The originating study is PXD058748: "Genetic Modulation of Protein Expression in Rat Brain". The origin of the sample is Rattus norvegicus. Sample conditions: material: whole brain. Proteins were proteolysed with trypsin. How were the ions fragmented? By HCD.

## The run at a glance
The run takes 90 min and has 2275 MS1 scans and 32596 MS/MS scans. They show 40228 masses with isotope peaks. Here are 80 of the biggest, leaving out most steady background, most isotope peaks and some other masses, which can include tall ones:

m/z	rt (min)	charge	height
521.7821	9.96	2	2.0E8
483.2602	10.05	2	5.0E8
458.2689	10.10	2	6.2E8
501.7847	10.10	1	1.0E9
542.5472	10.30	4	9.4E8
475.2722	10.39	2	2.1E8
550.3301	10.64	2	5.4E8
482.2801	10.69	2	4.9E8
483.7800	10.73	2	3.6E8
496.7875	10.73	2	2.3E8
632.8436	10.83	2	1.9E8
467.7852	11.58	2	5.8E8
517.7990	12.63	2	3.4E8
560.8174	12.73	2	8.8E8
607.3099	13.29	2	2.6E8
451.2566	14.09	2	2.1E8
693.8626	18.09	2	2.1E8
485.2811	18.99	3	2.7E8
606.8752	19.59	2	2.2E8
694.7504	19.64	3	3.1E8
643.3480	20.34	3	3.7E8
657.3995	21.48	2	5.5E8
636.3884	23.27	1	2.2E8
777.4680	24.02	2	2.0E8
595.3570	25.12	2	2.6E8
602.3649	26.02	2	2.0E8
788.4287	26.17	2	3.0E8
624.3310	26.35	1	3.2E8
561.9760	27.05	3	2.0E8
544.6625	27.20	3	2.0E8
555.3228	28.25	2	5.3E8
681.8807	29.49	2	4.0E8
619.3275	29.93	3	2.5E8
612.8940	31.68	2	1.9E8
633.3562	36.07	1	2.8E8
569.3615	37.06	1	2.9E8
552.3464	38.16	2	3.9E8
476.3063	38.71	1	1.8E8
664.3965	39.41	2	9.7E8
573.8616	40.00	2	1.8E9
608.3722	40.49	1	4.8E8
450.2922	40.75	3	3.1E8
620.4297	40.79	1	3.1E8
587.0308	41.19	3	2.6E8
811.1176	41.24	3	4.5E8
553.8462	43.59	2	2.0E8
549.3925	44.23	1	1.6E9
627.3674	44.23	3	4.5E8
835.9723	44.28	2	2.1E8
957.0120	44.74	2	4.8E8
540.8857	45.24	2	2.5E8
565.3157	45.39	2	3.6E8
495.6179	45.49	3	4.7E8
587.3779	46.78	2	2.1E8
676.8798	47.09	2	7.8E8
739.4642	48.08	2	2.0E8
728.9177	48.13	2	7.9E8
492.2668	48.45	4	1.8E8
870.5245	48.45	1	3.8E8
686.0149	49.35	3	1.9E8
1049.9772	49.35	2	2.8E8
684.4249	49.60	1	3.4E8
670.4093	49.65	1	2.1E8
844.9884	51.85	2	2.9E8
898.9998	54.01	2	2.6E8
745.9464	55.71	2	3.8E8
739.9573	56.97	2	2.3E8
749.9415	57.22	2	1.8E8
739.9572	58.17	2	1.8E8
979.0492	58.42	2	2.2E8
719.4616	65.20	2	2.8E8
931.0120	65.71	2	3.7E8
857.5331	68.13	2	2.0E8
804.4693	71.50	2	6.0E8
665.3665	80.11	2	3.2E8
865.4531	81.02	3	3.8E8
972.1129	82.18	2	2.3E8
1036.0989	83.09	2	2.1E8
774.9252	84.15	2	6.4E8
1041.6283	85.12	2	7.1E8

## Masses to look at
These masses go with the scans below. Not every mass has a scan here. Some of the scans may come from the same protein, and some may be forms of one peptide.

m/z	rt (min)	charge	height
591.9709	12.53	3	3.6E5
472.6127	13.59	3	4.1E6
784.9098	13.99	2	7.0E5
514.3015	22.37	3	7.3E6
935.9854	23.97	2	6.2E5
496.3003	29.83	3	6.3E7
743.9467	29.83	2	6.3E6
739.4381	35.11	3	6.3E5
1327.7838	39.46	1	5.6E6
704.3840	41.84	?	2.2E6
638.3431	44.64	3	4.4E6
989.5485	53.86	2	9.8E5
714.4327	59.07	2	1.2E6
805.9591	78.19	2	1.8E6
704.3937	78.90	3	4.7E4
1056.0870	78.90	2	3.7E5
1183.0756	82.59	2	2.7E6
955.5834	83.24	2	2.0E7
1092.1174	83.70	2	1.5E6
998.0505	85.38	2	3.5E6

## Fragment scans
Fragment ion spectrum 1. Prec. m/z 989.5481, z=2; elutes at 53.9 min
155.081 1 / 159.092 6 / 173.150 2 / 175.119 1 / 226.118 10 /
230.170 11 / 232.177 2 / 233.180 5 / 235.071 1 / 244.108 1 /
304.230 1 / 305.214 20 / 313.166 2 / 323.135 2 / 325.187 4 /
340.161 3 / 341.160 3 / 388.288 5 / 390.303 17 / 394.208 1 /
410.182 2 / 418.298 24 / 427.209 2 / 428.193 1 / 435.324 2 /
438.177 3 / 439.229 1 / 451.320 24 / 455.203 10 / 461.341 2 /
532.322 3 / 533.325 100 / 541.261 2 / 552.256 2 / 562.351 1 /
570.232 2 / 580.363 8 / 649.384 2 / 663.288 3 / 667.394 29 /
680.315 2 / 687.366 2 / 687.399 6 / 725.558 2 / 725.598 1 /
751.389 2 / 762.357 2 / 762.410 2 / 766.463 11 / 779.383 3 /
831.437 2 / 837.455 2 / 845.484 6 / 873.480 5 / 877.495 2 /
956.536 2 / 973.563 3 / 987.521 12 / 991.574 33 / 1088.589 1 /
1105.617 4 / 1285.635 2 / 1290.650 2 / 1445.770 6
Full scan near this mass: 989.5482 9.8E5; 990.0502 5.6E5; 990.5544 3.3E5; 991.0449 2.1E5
Match: [+304.2071]-LDPGWNPQVSEK[+304.2071] [very strong, 99%]
Explained peaks: internal PG at 155.081 | imm(W) at 159.092 | internal PQ at 226.118 | internal GW at 244.108 | intact tag at 305.214 | internal PQV at 325.187 | internal NPQ at 340.161 | internal PGW at 341.160 | a_1 at 390.303 | b_1 at 418.298 | internal NPQV at 439.229 | y_1 at 451.320 | internal PGWN at 455.203 | b_2 at 533.325 | internal PQVSE at 541.261 | internal PGWNP at 552.256 | y_2-H2O at 562.351 | y_2 at 580.363 | y_3-H2O at 649.384 | y_3 at 667.394 | internal PGWNPQ at 680.315 | b_4 at 687.399 | y_4 at 766.463 | a_5 at 845.484 | b_5 at 873.480 | y_5-NH3 at 877.495 | y_6-H2O at 973.563 | b_6 at 987.521 | y_6 at 991.574 | y_7-NH3 at 1088.589 | y_7 at 1105.617 | y_10 at 1445.770

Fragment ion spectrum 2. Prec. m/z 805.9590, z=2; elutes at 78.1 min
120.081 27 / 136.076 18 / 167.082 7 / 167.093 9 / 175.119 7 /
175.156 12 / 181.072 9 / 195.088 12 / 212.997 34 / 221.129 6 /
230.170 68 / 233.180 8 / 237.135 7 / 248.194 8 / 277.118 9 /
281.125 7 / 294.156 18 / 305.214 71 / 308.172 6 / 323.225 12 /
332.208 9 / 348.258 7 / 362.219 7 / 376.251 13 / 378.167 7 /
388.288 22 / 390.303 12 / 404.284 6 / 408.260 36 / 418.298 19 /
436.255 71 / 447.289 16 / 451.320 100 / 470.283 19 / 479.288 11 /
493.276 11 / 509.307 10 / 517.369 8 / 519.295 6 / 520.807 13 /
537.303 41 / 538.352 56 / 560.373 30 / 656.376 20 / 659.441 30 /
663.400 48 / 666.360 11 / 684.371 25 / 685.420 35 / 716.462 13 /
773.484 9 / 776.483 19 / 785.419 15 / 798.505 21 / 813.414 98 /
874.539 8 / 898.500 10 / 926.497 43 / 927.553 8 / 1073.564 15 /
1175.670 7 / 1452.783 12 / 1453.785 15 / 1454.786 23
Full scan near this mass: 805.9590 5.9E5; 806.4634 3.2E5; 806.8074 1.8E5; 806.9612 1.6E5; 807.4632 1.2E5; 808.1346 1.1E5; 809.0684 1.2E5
Match: [+304.2071]-MTFELFSK[+304.2071] [very strong, 99%]
Explained peaks: imm(F) at 120.081 | internal FE at 277.118 | intact tag at 305.214 | internal TFE at 378.167 | a_1 at 408.260 | b_1 at 436.255 | y_1 at 451.320 | a_2 at 509.307 | b_2-H2O at 519.295 | b_2 at 537.303 | y_2 at 538.352 | a_3 at 656.376 | b_3-H2O at 666.360 | b_3 at 684.371 | y_3 at 685.420 | a_4 at 785.419 | y_4 at 798.505 | b_4 at 813.414 | a_5 at 898.500 | b_5 at 926.497 | y_5 at 927.553 | b_6 at 1073.564 | y_7 at 1175.670

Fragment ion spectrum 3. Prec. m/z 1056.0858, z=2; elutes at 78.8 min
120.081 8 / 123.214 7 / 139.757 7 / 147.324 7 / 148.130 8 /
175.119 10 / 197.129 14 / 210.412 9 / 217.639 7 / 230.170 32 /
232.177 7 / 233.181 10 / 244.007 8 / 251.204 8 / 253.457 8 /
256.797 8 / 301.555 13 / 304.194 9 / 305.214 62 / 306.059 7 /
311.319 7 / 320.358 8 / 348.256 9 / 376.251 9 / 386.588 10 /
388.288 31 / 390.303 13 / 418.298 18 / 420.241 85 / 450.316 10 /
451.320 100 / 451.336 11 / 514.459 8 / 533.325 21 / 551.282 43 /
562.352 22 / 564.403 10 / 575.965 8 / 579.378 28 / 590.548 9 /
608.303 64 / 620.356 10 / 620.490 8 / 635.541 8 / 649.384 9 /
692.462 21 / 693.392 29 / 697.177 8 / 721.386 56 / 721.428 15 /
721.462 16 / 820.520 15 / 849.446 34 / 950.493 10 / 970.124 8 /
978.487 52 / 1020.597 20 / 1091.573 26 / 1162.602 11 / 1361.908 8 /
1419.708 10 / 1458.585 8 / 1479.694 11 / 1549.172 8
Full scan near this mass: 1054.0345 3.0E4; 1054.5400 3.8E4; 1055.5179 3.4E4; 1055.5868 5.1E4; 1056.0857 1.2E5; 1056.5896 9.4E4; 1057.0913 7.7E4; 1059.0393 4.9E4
Match: [+304.2071]-DMGIQELAEQLQK[+304.2071] [very strong, 99%]
Explained peaks: intact tag at 305.214 | b_1 at 420.241 | y_1 at 451.320 | b_2 at 551.282 | y_2-NH3 at 562.352 | y_2 at 579.378 | b_3 at 608.303 | y_3 at 692.462 | a_4 at 693.392 | b_4 at 721.386 | y_4 at 820.520 | b_5 at 849.446 | a_6 at 950.493 | b_6 at 978.487 | y_6 at 1020.597 | b_7 at 1091.573 | b_8 at 1162.602 | b_10 at 1419.708

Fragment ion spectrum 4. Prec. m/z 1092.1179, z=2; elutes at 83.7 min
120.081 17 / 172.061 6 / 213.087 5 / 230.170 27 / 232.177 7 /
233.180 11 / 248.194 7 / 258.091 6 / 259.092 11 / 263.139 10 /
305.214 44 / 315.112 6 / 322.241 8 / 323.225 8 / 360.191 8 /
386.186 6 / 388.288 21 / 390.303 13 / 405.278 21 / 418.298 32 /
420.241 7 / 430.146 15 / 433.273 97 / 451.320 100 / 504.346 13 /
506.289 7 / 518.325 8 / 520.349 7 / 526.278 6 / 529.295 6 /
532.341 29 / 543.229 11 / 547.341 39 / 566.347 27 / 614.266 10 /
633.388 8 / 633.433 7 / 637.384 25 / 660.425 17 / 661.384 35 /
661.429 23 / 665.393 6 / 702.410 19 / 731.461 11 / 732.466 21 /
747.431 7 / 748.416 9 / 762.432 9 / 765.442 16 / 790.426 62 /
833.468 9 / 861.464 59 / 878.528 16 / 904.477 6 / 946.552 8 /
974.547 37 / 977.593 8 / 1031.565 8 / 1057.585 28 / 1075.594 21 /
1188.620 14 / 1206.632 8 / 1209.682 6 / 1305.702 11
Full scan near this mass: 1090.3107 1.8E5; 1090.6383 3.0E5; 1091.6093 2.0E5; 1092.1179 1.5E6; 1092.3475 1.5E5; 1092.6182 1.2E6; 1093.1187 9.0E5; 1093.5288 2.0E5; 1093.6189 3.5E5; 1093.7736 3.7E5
Match: [+304.2071]-QVEEALTMVIQADK[+304.2071] [very strong, 99%]
Explained peaks: internal EE at 259.092 | intact tag at 305.214 | a_1 at 405.278 | b_1 at 433.273 | y_1 at 451.320 | a_2 at 504.346 | b_2 at 532.341 | y_2 at 566.347 | a_3 at 633.388 | y_3 at 637.384 | b_3 at 661.384 | y_4-H2O at 747.431 | y_4-NH3 at 748.416 | a_4 at 762.432 | y_4 at 765.442 | b_4 at 790.426 | a_5 at 833.468 | b_5 at 861.464 | y_5 at 878.528 | a_6 at 946.552 | b_6 at 974.547 | y_6 at 977.593 | b_7-H2O at 1057.585 | b_7 at 1075.594 | b_8-H2O at 1188.620 | b_8 at 1206.632 | y_8 at 1209.682 | b_9 at 1305.702

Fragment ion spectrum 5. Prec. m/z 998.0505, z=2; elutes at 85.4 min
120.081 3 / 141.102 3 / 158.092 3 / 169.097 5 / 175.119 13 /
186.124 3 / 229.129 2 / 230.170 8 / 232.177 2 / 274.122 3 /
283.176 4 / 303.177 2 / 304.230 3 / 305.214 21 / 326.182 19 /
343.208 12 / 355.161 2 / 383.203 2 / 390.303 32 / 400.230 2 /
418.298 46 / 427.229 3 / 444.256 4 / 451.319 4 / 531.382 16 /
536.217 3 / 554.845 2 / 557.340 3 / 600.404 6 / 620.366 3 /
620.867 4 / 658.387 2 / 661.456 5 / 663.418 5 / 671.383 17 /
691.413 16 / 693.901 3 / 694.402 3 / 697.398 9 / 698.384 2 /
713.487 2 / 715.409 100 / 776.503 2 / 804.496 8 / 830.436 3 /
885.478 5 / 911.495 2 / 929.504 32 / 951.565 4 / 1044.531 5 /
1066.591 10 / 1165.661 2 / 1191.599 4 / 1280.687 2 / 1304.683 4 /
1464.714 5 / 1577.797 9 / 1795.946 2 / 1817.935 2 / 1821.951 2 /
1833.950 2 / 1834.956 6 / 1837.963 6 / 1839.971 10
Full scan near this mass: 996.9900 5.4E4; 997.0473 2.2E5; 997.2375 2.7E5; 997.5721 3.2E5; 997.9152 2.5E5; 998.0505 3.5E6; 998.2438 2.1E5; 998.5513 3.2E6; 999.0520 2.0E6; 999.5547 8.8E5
Match: [+304.2071]-ILC[+57.0215]LFDVDGTLTPAR [very strong, 99%]
Explained peaks: imm(F) at 120.081 | internal PA-CO at 141.102 | y_1-NH3 at 158.092 | internal PA at 169.097 | y_1 at 175.119 | y_2-NH3 at 229.129 | internal LC[+57.0215] at 274.122 | intact tag at 305.214 | y_3-NH3 at 326.182 | y_3 at 343.208 | a_1 at 390.303 | b_1 at 418.298 | y_4-NH3 at 427.229 | y_4 at 444.256 | b_2 at 531.382 | internal C[+57.0215]LFD at 536.217 | y_5 at 557.340 | y_6 at 658.387 | a_3 at 663.418 | b_3 at 691.413 | y_7-H2O at 697.398 | y_7-NH3 at 698.384 | y_7 at 715.409 | a_4 at 776.503 | b_4 at 804.496 | y_8 at 830.436 | y_9-H2O at 911.495 | y_9 at 929.504 | b_5 at 951.565 | y_10 at 1044.531 | b_6 at 1066.591 | b_7 at 1165.661 | y_11 at 1191.599 | b_8 at 1280.687 | y_12 at 1304.683 | y_13 at 1464.714 | y_14 at 1577.797

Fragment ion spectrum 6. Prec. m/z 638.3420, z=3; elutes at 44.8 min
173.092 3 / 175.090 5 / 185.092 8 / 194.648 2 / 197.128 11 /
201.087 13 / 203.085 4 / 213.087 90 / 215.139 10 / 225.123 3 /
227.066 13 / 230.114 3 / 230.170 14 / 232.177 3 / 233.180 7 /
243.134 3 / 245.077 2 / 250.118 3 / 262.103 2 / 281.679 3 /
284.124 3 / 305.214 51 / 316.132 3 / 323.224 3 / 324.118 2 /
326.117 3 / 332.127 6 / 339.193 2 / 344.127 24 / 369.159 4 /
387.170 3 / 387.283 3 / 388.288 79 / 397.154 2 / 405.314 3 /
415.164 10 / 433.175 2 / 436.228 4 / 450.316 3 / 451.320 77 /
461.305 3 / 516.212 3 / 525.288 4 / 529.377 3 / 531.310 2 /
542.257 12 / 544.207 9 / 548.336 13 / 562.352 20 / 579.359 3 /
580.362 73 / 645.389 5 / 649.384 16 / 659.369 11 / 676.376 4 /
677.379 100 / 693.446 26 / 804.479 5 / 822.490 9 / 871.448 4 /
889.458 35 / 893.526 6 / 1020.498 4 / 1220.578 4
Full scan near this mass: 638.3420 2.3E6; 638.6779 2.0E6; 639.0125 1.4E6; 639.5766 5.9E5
Match: [+42.0106]-SDK[+304.2071]PDMAEIEK[+304.2071] [very strong, 99%]
Explained peaks: internal AE-CO at 173.092 | internal MA-CO at 175.090 | internal PD-CO at 185.092 | internal AE at 201.087 | internal MA at 203.085 | internal PD at 213.087 | internal EI-CO at 215.139 | internal EI-H2O at 225.123 | b_2-H2O at 227.066 | internal EI at 243.134 | b_2 at 245.077 | y_2-H2O^2 at 281.679 | intact tag at 305.214 | internal MAE at 332.127 | b_3^2 at 339.193 | internal PDM at 344.127 | internal PDMA at 415.164 | b_5-H2O^2 at 436.228 | y_1 at 451.320 | internal PDMAE at 544.207 | internal DK[+304.2071] at 548.336 | y_2-H2O at 562.352 | y_2 at 580.362 | internal DK[+304.2071]P at 645.389 | a_3 at 649.384 | b_3-H2O at 659.369 | b_3 at 677.379 | y_3 at 693.446 | y_4-H2O at 804.479 | y_4 at 822.490 | b_5-H2O at 871.448 | b_5 at 889.458 | y_5 at 893.526 | b_6 at 1020.498 | b_8 at 1220.578

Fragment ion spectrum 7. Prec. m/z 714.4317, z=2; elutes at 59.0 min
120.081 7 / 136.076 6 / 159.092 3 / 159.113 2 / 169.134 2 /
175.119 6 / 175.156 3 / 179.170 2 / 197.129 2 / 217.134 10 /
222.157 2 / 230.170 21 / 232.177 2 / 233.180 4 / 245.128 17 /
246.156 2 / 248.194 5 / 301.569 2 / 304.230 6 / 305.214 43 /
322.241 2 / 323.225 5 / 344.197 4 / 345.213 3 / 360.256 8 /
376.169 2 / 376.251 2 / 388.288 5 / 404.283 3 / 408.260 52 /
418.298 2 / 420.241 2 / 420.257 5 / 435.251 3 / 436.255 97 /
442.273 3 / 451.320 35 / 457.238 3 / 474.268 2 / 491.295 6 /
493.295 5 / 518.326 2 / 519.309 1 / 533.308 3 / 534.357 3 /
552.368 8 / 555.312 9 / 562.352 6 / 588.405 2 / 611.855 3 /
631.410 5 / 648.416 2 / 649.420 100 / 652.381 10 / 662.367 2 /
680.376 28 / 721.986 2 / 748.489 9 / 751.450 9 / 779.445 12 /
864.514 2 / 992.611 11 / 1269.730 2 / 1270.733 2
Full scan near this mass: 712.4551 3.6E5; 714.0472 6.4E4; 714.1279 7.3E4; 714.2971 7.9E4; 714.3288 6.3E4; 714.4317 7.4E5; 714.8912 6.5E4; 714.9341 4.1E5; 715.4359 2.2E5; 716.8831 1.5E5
Match: [+304.2071]-MPFVPTK[+304.2071] [strong, 95%]
Explained peaks: imm(F) at 120.081 | internal VP-CO at 169.134 | internal VP at 197.129 | internal PF-CO at 217.134 | internal PF at 245.128 | intact tag at 305.214 | internal PFV at 344.197 | a_1 at 408.260 | b_1 at 436.255 | y_1 at 451.320 | b_2 at 533.308 | y_2-H2O at 534.357 | y_2 at 552.368 | y_3-H2O at 631.410 | y_3 at 649.420 | a_3 at 652.381 | b_3-H2O at 662.367 | b_3 at 680.376 | y_4 at 748.489 | a_4 at 751.450 | b_4 at 779.445 | y_6 at 992.611

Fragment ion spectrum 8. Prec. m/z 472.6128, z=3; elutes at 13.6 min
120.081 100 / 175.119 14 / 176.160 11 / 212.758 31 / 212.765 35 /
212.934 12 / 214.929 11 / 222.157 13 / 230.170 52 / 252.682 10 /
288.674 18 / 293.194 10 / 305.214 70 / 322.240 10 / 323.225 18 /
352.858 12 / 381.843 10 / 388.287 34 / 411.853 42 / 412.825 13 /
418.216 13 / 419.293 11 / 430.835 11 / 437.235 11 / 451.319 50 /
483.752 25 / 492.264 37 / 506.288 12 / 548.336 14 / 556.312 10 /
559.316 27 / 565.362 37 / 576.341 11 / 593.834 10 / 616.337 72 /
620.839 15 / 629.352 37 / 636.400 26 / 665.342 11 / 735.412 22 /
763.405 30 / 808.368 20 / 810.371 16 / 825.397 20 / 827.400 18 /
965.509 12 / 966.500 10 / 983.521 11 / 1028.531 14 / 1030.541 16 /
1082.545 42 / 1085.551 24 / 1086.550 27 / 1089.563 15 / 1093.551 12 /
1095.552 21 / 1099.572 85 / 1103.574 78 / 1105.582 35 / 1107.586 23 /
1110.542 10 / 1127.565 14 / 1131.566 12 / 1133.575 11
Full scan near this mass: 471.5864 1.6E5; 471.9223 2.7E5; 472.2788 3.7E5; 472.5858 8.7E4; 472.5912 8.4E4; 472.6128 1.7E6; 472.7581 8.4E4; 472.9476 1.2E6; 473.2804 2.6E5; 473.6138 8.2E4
Match: [+304.2071]-RDGFANK[+304.2071] [strong, 95%]
Explained peaks: imm(F) at 120.081 | b_2^2 at 288.674 | intact tag at 305.214 | y_1 at 451.319 | y_2-NH3 at 548.336 | b_2-NH3 at 559.316 | y_2 at 565.362 | b_2 at 576.341 | b_3-NH3 at 616.337 | y_3 at 636.400 | b_4-NH3 at 763.405 | b_6 at 965.509

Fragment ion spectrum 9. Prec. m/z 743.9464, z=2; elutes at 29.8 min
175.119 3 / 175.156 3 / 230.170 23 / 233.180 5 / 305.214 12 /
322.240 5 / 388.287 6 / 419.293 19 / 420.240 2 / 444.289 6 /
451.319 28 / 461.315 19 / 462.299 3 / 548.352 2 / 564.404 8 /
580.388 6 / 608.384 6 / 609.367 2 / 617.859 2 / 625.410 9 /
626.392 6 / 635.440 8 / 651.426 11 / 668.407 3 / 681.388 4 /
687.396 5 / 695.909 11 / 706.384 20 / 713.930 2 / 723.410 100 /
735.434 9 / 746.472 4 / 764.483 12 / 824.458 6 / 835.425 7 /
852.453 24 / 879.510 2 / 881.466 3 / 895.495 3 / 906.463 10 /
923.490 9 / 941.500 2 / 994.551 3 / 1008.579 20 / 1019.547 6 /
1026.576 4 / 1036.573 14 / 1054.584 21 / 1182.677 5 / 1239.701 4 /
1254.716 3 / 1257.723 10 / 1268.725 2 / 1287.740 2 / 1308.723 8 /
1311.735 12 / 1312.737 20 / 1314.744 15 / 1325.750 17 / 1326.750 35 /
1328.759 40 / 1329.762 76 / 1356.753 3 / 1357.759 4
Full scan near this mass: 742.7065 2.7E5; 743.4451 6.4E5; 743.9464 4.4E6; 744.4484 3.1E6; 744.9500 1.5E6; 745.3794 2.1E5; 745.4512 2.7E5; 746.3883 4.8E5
Match: [+304.2071]-RFDEAIK[+304.2071] [very strong, 99%]
Explained peaks: intact tag at 305.214 | y_1 at 451.319 | b_1 at 461.315 | y_2 at 564.404 | a_2 at 580.388 | b_2 at 608.384 | y_3 at 635.440 | b_3-NH3 at 706.384 | b_3 at 723.410 | precursor-NH3^2 at 735.434 | y_4-H2O at 746.472 | y_4 at 764.483 | a_4 at 824.458 | b_4-NH3 at 835.425 | b_4 at 852.453 | y_5 at 879.510 | a_5 at 895.495 | b_5-NH3 at 906.463 | b_5 at 923.490 | a_6 at 1008.579 | b_6-NH3 at 1019.547 | y_6 at 1026.576 | b_6 at 1036.573

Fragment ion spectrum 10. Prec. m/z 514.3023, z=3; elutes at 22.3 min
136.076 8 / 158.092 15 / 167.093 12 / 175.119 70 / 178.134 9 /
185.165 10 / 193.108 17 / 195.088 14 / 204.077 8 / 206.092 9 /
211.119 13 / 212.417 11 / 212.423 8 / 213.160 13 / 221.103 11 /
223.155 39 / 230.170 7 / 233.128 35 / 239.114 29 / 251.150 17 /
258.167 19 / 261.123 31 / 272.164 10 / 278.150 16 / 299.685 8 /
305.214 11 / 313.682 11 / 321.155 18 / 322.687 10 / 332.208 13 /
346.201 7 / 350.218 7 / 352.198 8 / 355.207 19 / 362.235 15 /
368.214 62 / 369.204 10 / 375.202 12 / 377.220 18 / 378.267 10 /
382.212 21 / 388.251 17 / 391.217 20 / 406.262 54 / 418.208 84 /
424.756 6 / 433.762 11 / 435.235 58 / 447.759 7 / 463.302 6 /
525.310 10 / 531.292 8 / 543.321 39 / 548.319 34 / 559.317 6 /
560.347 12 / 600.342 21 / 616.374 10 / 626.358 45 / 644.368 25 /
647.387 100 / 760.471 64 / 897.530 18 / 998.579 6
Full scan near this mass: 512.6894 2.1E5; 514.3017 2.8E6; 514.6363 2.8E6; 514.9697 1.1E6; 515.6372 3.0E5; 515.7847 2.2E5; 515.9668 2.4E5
Match: [+304.2071]-THTHIVIPYR [very strong, 99%]
Explained peaks: imm(Y) at 136.076 | y_1-NH3 at 158.092 | y_1 at 175.119 | internal IV-CO at 185.165 | internal HT-CO at 211.119 | internal IV at 213.160 | internal HT-H2O at 221.103 | internal HI-CO at 223.155 | internal PY-CO at 233.128 | internal HT at 239.114 | internal HI at 251.150 | internal PY at 261.123 | b_2^2 at 272.164 | intact tag at 305.214 | b_3-H2O^2 at 313.682 | y_2-NH3 at 321.155 | b_3^2 at 322.687 | internal HIV at 350.218 | internal THI at 352.198 | a_1 at 378.267 | b_4-H2O^2 at 382.212 | b_4^2 at 391.217 | b_1 at 406.262 | y_3-NH3 at 418.208 | y_3 at 435.235 | b_5^2 at 447.759 | internal HIVI at 463.302 | b_2-H2O at 525.310 | y_4-NH3 at 531.292 | b_2 at 543.321 | y_4 at 548.319 | y_9-H2O^2 at 559.317 | a_3 at 616.374 | b_3-H2O at 626.358 | b_3 at 644.368 | y_5 at 647.387 | y_6 at 760.471 | y_7 at 897.530 | y_8 at 998.579

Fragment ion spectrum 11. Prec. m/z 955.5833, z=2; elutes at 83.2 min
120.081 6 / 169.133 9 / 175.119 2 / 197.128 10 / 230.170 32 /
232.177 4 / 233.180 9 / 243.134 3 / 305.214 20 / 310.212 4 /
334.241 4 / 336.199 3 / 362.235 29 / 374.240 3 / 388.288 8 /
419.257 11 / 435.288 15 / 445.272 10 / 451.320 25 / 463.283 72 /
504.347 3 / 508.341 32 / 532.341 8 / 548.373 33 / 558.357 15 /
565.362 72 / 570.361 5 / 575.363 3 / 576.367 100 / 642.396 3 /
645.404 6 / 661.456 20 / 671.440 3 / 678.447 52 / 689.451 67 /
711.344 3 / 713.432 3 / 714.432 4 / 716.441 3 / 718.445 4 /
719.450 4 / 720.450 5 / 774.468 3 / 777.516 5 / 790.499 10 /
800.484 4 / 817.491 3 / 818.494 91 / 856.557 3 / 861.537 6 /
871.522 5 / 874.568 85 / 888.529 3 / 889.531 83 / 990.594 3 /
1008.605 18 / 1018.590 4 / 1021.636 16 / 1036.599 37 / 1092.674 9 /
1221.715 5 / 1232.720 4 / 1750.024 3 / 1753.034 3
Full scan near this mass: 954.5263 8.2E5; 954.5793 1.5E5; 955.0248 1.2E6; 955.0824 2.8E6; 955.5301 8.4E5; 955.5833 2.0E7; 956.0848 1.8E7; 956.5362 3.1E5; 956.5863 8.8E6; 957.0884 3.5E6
Match: [+304.2071]-GTLIEAFPVLGGK[+304.2071] [very strong, 99%]
Explained peaks: imm(F) at 120.081 | internal PV-CO at 169.133 | internal PV at 197.128 | internal IE at 243.134 | intact tag at 305.214 | internal PVL at 310.212 | a_1 at 334.241 | b_1 at 362.235 | a_2 at 435.288 | b_2-H2O at 445.272 | y_1 at 451.320 | b_2 at 463.283 | y_2 at 508.341 | a_3 at 548.373 | b_3-H2O at 558.357 | y_3 at 565.362 | b_3 at 576.367 | a_4 at 661.456 | b_4-H2O at 671.440 | y_4 at 678.447 | b_4 at 689.451 | y_5 at 777.516 | a_5 at 790.499 | b_5-H2O at 800.484 | b_5 at 818.494 | a_6 at 861.537 | b_6-H2O at 871.522 | y_6 at 874.568 | b_6 at 889.531 | a_7 at 1008.605 | b_7-H2O at 1018.590 | y_7 at 1021.636 | b_7 at 1036.599 | y_8 at 1092.674 | y_9 at 1221.715 | b_9 at 1232.720

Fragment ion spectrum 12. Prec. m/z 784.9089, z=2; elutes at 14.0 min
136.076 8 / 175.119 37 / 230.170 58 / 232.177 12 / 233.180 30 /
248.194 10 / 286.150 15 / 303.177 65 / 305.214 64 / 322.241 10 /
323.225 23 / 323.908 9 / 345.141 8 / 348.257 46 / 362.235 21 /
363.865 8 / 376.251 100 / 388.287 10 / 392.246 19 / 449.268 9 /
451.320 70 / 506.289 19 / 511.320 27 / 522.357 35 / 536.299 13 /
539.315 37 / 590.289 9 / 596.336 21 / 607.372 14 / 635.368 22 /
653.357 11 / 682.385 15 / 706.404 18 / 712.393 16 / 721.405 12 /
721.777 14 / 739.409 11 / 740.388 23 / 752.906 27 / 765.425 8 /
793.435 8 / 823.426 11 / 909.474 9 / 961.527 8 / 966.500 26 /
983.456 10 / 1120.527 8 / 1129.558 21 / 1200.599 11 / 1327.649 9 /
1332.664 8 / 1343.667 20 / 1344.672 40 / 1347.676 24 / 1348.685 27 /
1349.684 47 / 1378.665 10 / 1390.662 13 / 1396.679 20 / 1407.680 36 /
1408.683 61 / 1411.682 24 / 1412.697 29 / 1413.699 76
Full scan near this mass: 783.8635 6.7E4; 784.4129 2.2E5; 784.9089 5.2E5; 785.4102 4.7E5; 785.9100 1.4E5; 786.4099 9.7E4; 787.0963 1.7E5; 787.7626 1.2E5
Match: [+304.2071]-GSSVASSVASEQR [strong, 90%]
Explained peaks: y_1 at 175.119 | y_2-NH3 at 286.150 | y_2 at 303.177 | intact tag at 305.214 | b_1 at 362.235 | b_2 at 449.268 | b_3 at 536.299 | y_5 at 590.289 | a_4 at 607.372 | b_4 at 635.368 | b_5 at 706.404 | b_6 at 793.435 | b_8-H2O at 961.527

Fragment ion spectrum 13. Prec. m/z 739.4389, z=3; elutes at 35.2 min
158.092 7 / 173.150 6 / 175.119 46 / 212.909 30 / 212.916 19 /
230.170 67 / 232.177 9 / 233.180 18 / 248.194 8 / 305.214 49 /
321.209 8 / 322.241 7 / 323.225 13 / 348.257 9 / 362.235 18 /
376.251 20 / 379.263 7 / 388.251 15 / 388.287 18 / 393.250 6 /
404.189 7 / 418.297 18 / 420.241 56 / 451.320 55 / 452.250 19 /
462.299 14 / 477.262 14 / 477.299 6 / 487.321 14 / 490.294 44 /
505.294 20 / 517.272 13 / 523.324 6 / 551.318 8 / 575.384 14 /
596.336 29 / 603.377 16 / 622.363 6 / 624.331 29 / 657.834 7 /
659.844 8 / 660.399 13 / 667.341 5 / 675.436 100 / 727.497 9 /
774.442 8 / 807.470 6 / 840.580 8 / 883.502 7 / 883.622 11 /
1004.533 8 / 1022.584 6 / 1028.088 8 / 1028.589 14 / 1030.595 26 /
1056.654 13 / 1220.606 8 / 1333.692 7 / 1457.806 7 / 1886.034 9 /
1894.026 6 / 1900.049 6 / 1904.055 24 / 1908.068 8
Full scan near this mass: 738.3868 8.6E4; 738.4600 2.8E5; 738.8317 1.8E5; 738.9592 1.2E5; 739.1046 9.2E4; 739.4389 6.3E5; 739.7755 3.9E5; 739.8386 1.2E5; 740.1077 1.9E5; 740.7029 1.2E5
Match: [+304.2071]-GQIGNTESELK[+304.2071]K[+304.2071] [very strong, 99%]
Explained peaks: intact tag at 305.214 | b_1 at 362.235 | y_1 at 451.320 | a_2 at 462.299 | b_2 at 490.294 | a_3 at 575.384 | b_3 at 603.377 | b_4 at 660.399 | internal ELK[+304.2071] at 675.436 | b_5 at 774.442 | y_9^2 at 807.470 | b_11^2 at 883.502 | y_2 at 883.622 | b_7 at 1004.533 | b_9 at 1220.606 | b_10 at 1333.692

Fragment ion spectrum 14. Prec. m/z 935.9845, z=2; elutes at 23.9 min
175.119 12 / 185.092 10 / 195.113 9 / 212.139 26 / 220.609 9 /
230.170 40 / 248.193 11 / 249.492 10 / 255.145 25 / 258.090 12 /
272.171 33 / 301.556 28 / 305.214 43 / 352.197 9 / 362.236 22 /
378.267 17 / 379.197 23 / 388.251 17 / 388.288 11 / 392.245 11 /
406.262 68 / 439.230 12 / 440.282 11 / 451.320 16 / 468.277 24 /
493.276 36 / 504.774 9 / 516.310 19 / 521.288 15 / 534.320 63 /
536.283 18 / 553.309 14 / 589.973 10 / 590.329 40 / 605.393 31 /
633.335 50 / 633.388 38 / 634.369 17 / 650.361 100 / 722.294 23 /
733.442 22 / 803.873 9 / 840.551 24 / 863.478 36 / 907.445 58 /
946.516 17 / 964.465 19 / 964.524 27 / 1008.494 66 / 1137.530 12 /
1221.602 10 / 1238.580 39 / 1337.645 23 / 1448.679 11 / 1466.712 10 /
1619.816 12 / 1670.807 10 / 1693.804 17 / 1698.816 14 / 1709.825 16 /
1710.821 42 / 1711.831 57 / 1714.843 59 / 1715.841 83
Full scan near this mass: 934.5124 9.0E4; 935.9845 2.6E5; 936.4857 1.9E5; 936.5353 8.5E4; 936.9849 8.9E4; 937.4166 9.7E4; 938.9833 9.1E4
Match: [+304.2071]-TQVTETPC[+57.0215]PPPSPR [very strong, 99%]
Explained peaks: y_1 at 175.119 | internal PS at 185.092 | internal PP at 195.113 | y_2-NH3 at 255.145 | internal PC[+57.0215] at 258.090 | y_2 at 272.171 | intact tag at 305.214 | a_1 at 378.267 | internal PPPS at 379.197 | b_1 at 406.262 | y_4-NH3 at 439.230 | b_2-H2O at 516.310 | b_2 at 534.320 | y_5-NH3 at 536.283 | y_5 at 553.309 | a_3 at 605.393 | y_6-NH3 at 633.335 | b_3 at 633.388 | y_6 at 650.361 | b_5 at 863.478 | y_8 at 907.445 | b_6-H2O at 946.516 | b_6 at 964.524 | y_9 at 1008.494 | y_10 at 1137.530 | b_8 at 1221.602 | y_11 at 1238.580 | y_12 at 1337.645 | y_13-NH3 at 1448.679

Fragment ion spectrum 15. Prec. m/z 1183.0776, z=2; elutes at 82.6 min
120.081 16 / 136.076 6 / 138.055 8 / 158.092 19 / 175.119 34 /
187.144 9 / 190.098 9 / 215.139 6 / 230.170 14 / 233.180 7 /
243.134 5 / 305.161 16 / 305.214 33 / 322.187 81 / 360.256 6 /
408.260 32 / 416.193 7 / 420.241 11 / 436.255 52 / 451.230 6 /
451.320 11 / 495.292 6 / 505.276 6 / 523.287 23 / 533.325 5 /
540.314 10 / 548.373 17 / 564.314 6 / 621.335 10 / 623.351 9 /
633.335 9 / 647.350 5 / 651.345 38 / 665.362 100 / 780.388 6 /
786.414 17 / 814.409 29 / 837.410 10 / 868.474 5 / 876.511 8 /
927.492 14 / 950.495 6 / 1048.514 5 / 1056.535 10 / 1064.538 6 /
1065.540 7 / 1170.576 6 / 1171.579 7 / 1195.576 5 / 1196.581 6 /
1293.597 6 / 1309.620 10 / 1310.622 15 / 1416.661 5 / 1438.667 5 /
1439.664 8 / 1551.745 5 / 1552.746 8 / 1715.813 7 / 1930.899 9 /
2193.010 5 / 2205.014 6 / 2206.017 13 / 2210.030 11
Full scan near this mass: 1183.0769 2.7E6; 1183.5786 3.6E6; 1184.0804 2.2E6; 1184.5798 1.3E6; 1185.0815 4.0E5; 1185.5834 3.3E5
Match: [+304.2071]-MSQYLENMNIGDTIEFR [very strong, 99%]
Explained peaks: imm(F) at 120.081 | imm(Y) at 136.076 | y_1-NH3 at 158.092 | y_1 at 175.119 | internal TI-CO at 187.144 | internal TI at 215.139 | internal LE at 243.134 | y_2-NH3 at 305.161 | intact tag at 305.214 | y_2 at 322.187 | a_1 at 408.260 | internal MNIG at 416.193 | b_1 at 436.255 | y_3 at 451.230 | a_2 at 495.292 | b_2-H2O at 505.276 | b_2 at 523.287 | y_4 at 564.314 | a_3 at 623.351 | b_3-H2O at 633.335 | y_5-H2O at 647.350 | b_3 at 651.345 | y_5 at 665.362 | y_6 at 780.388 | a_4 at 786.414 | b_4 at 814.409 | y_7 at 837.410 | b_5 at 927.492 | y_8 at 950.495 | b_6 at 1056.535 | y_9 at 1064.538 | y_9 13C at 1065.540 | b_7 at 1170.576 | b_7 13C at 1171.579 | y_10 at 1195.576 | y_10 13C at 1196.581 | y_11 at 1309.620 | y_11 13C at 1310.622 | y_12 at 1438.667 | y_12 13C at 1439.664 | y_13 at 1551.745 | y_13 13C at 1552.746

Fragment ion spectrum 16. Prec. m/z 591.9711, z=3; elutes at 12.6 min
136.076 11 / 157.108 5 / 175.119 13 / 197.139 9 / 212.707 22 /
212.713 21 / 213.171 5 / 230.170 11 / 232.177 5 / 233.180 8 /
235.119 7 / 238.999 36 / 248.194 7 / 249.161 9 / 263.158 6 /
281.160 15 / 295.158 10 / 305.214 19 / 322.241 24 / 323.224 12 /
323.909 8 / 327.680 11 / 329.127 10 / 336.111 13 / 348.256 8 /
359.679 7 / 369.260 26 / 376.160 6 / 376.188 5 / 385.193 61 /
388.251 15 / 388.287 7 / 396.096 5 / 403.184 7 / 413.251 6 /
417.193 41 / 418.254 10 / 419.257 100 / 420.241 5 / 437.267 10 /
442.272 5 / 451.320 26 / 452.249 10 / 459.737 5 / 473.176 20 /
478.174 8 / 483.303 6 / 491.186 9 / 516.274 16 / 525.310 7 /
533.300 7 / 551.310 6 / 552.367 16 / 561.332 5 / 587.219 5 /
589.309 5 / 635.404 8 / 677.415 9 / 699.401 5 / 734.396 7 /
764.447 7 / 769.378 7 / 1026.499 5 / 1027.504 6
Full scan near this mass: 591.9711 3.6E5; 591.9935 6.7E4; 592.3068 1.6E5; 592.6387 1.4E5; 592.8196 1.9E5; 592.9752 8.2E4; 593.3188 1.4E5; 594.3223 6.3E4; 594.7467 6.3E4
Match: [+304.2071]-M[+15.9949]HEDIEM[+15.9949]TK[+304.2071] [strong, 90%]
Explained peaks: b_2^2 at 295.158 | intact tag at 305.214 | b_3^2 at 359.679 | b_4^2 at 417.193 | y_1 at 451.320 | b_1 at 452.249 | b_2-CH4SO at 525.310 | y_2 at 552.367 | b_2 at 589.309 | y_3-CH4SO at 635.404 | y_3 at 699.401 | y_4-CH4SO at 764.447 | b_4-CH4SO at 769.378

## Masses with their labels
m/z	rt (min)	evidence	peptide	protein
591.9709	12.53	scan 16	[+304.2071]-M[+15.9949]HEDIEM[+15.9949]TK[+304.2071]	Slc1a2
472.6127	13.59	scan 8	[+304.2071]-RDGFANK[+304.2071]	Lgi1
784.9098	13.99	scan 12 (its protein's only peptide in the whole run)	[+304.2071]-GSSVASSVASEQR	Tecpr2 (rests on one peptide)
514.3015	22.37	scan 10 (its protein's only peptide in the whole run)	[+304.2071]-THTHIVIPYR	App (rests on one peptide)
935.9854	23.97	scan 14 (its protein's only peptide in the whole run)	[+304.2071]-TQVTETPC[+57.0215]PPPSPR	Klhdc4 (rests on one peptide)
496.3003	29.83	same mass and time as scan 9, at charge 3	[+304.2071]-RFDEAIK[+304.2071]	Pfkm
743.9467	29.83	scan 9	[+304.2071]-RFDEAIK[+304.2071]	Pfkm
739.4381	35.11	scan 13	[+304.2071]-GQIGNTESELK[+304.2071]K[+304.2071]	Gdap1
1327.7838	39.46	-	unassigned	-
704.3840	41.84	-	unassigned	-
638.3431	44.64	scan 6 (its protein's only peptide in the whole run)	[+42.0106]-SDK[+304.2071]PDMAEIEK[+304.2071]	Tmsb4x (rests on one peptide)
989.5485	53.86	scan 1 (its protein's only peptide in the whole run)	[+304.2071]-LDPGWNPQVSEK[+304.2071]	Acbd6 (rests on one peptide)
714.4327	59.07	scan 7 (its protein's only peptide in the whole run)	[+304.2071]-MPFVPTK[+304.2071]	Amt (rests on one peptide)
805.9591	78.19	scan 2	[+304.2071]-MTFELFSK[+304.2071]	Gsto1
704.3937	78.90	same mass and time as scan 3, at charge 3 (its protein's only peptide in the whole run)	[+304.2071]-DMGIQELAEQLQK[+304.2071]	Pycard (rests on one peptide)
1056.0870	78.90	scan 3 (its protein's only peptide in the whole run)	[+304.2071]-DMGIQELAEQLQK[+304.2071]	Pycard (rests on one peptide)
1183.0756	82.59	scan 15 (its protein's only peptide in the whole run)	[+304.2071]-MSQYLENMNIGDTIEFR	Cyb5r3 (rests on one peptide)
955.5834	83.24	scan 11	[+304.2071]-GTLIEAFPVLGGK[+304.2071]	Tpp2
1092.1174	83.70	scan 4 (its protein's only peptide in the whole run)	[+304.2071]-QVEEALTMVIQADK[+304.2071]	Jakmip3 (rests on one peptide)
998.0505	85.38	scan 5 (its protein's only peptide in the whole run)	[+304.2071]-ILC[+57.0215]LFDVDGTLTPAR	Pmm1 (rests on one peptide)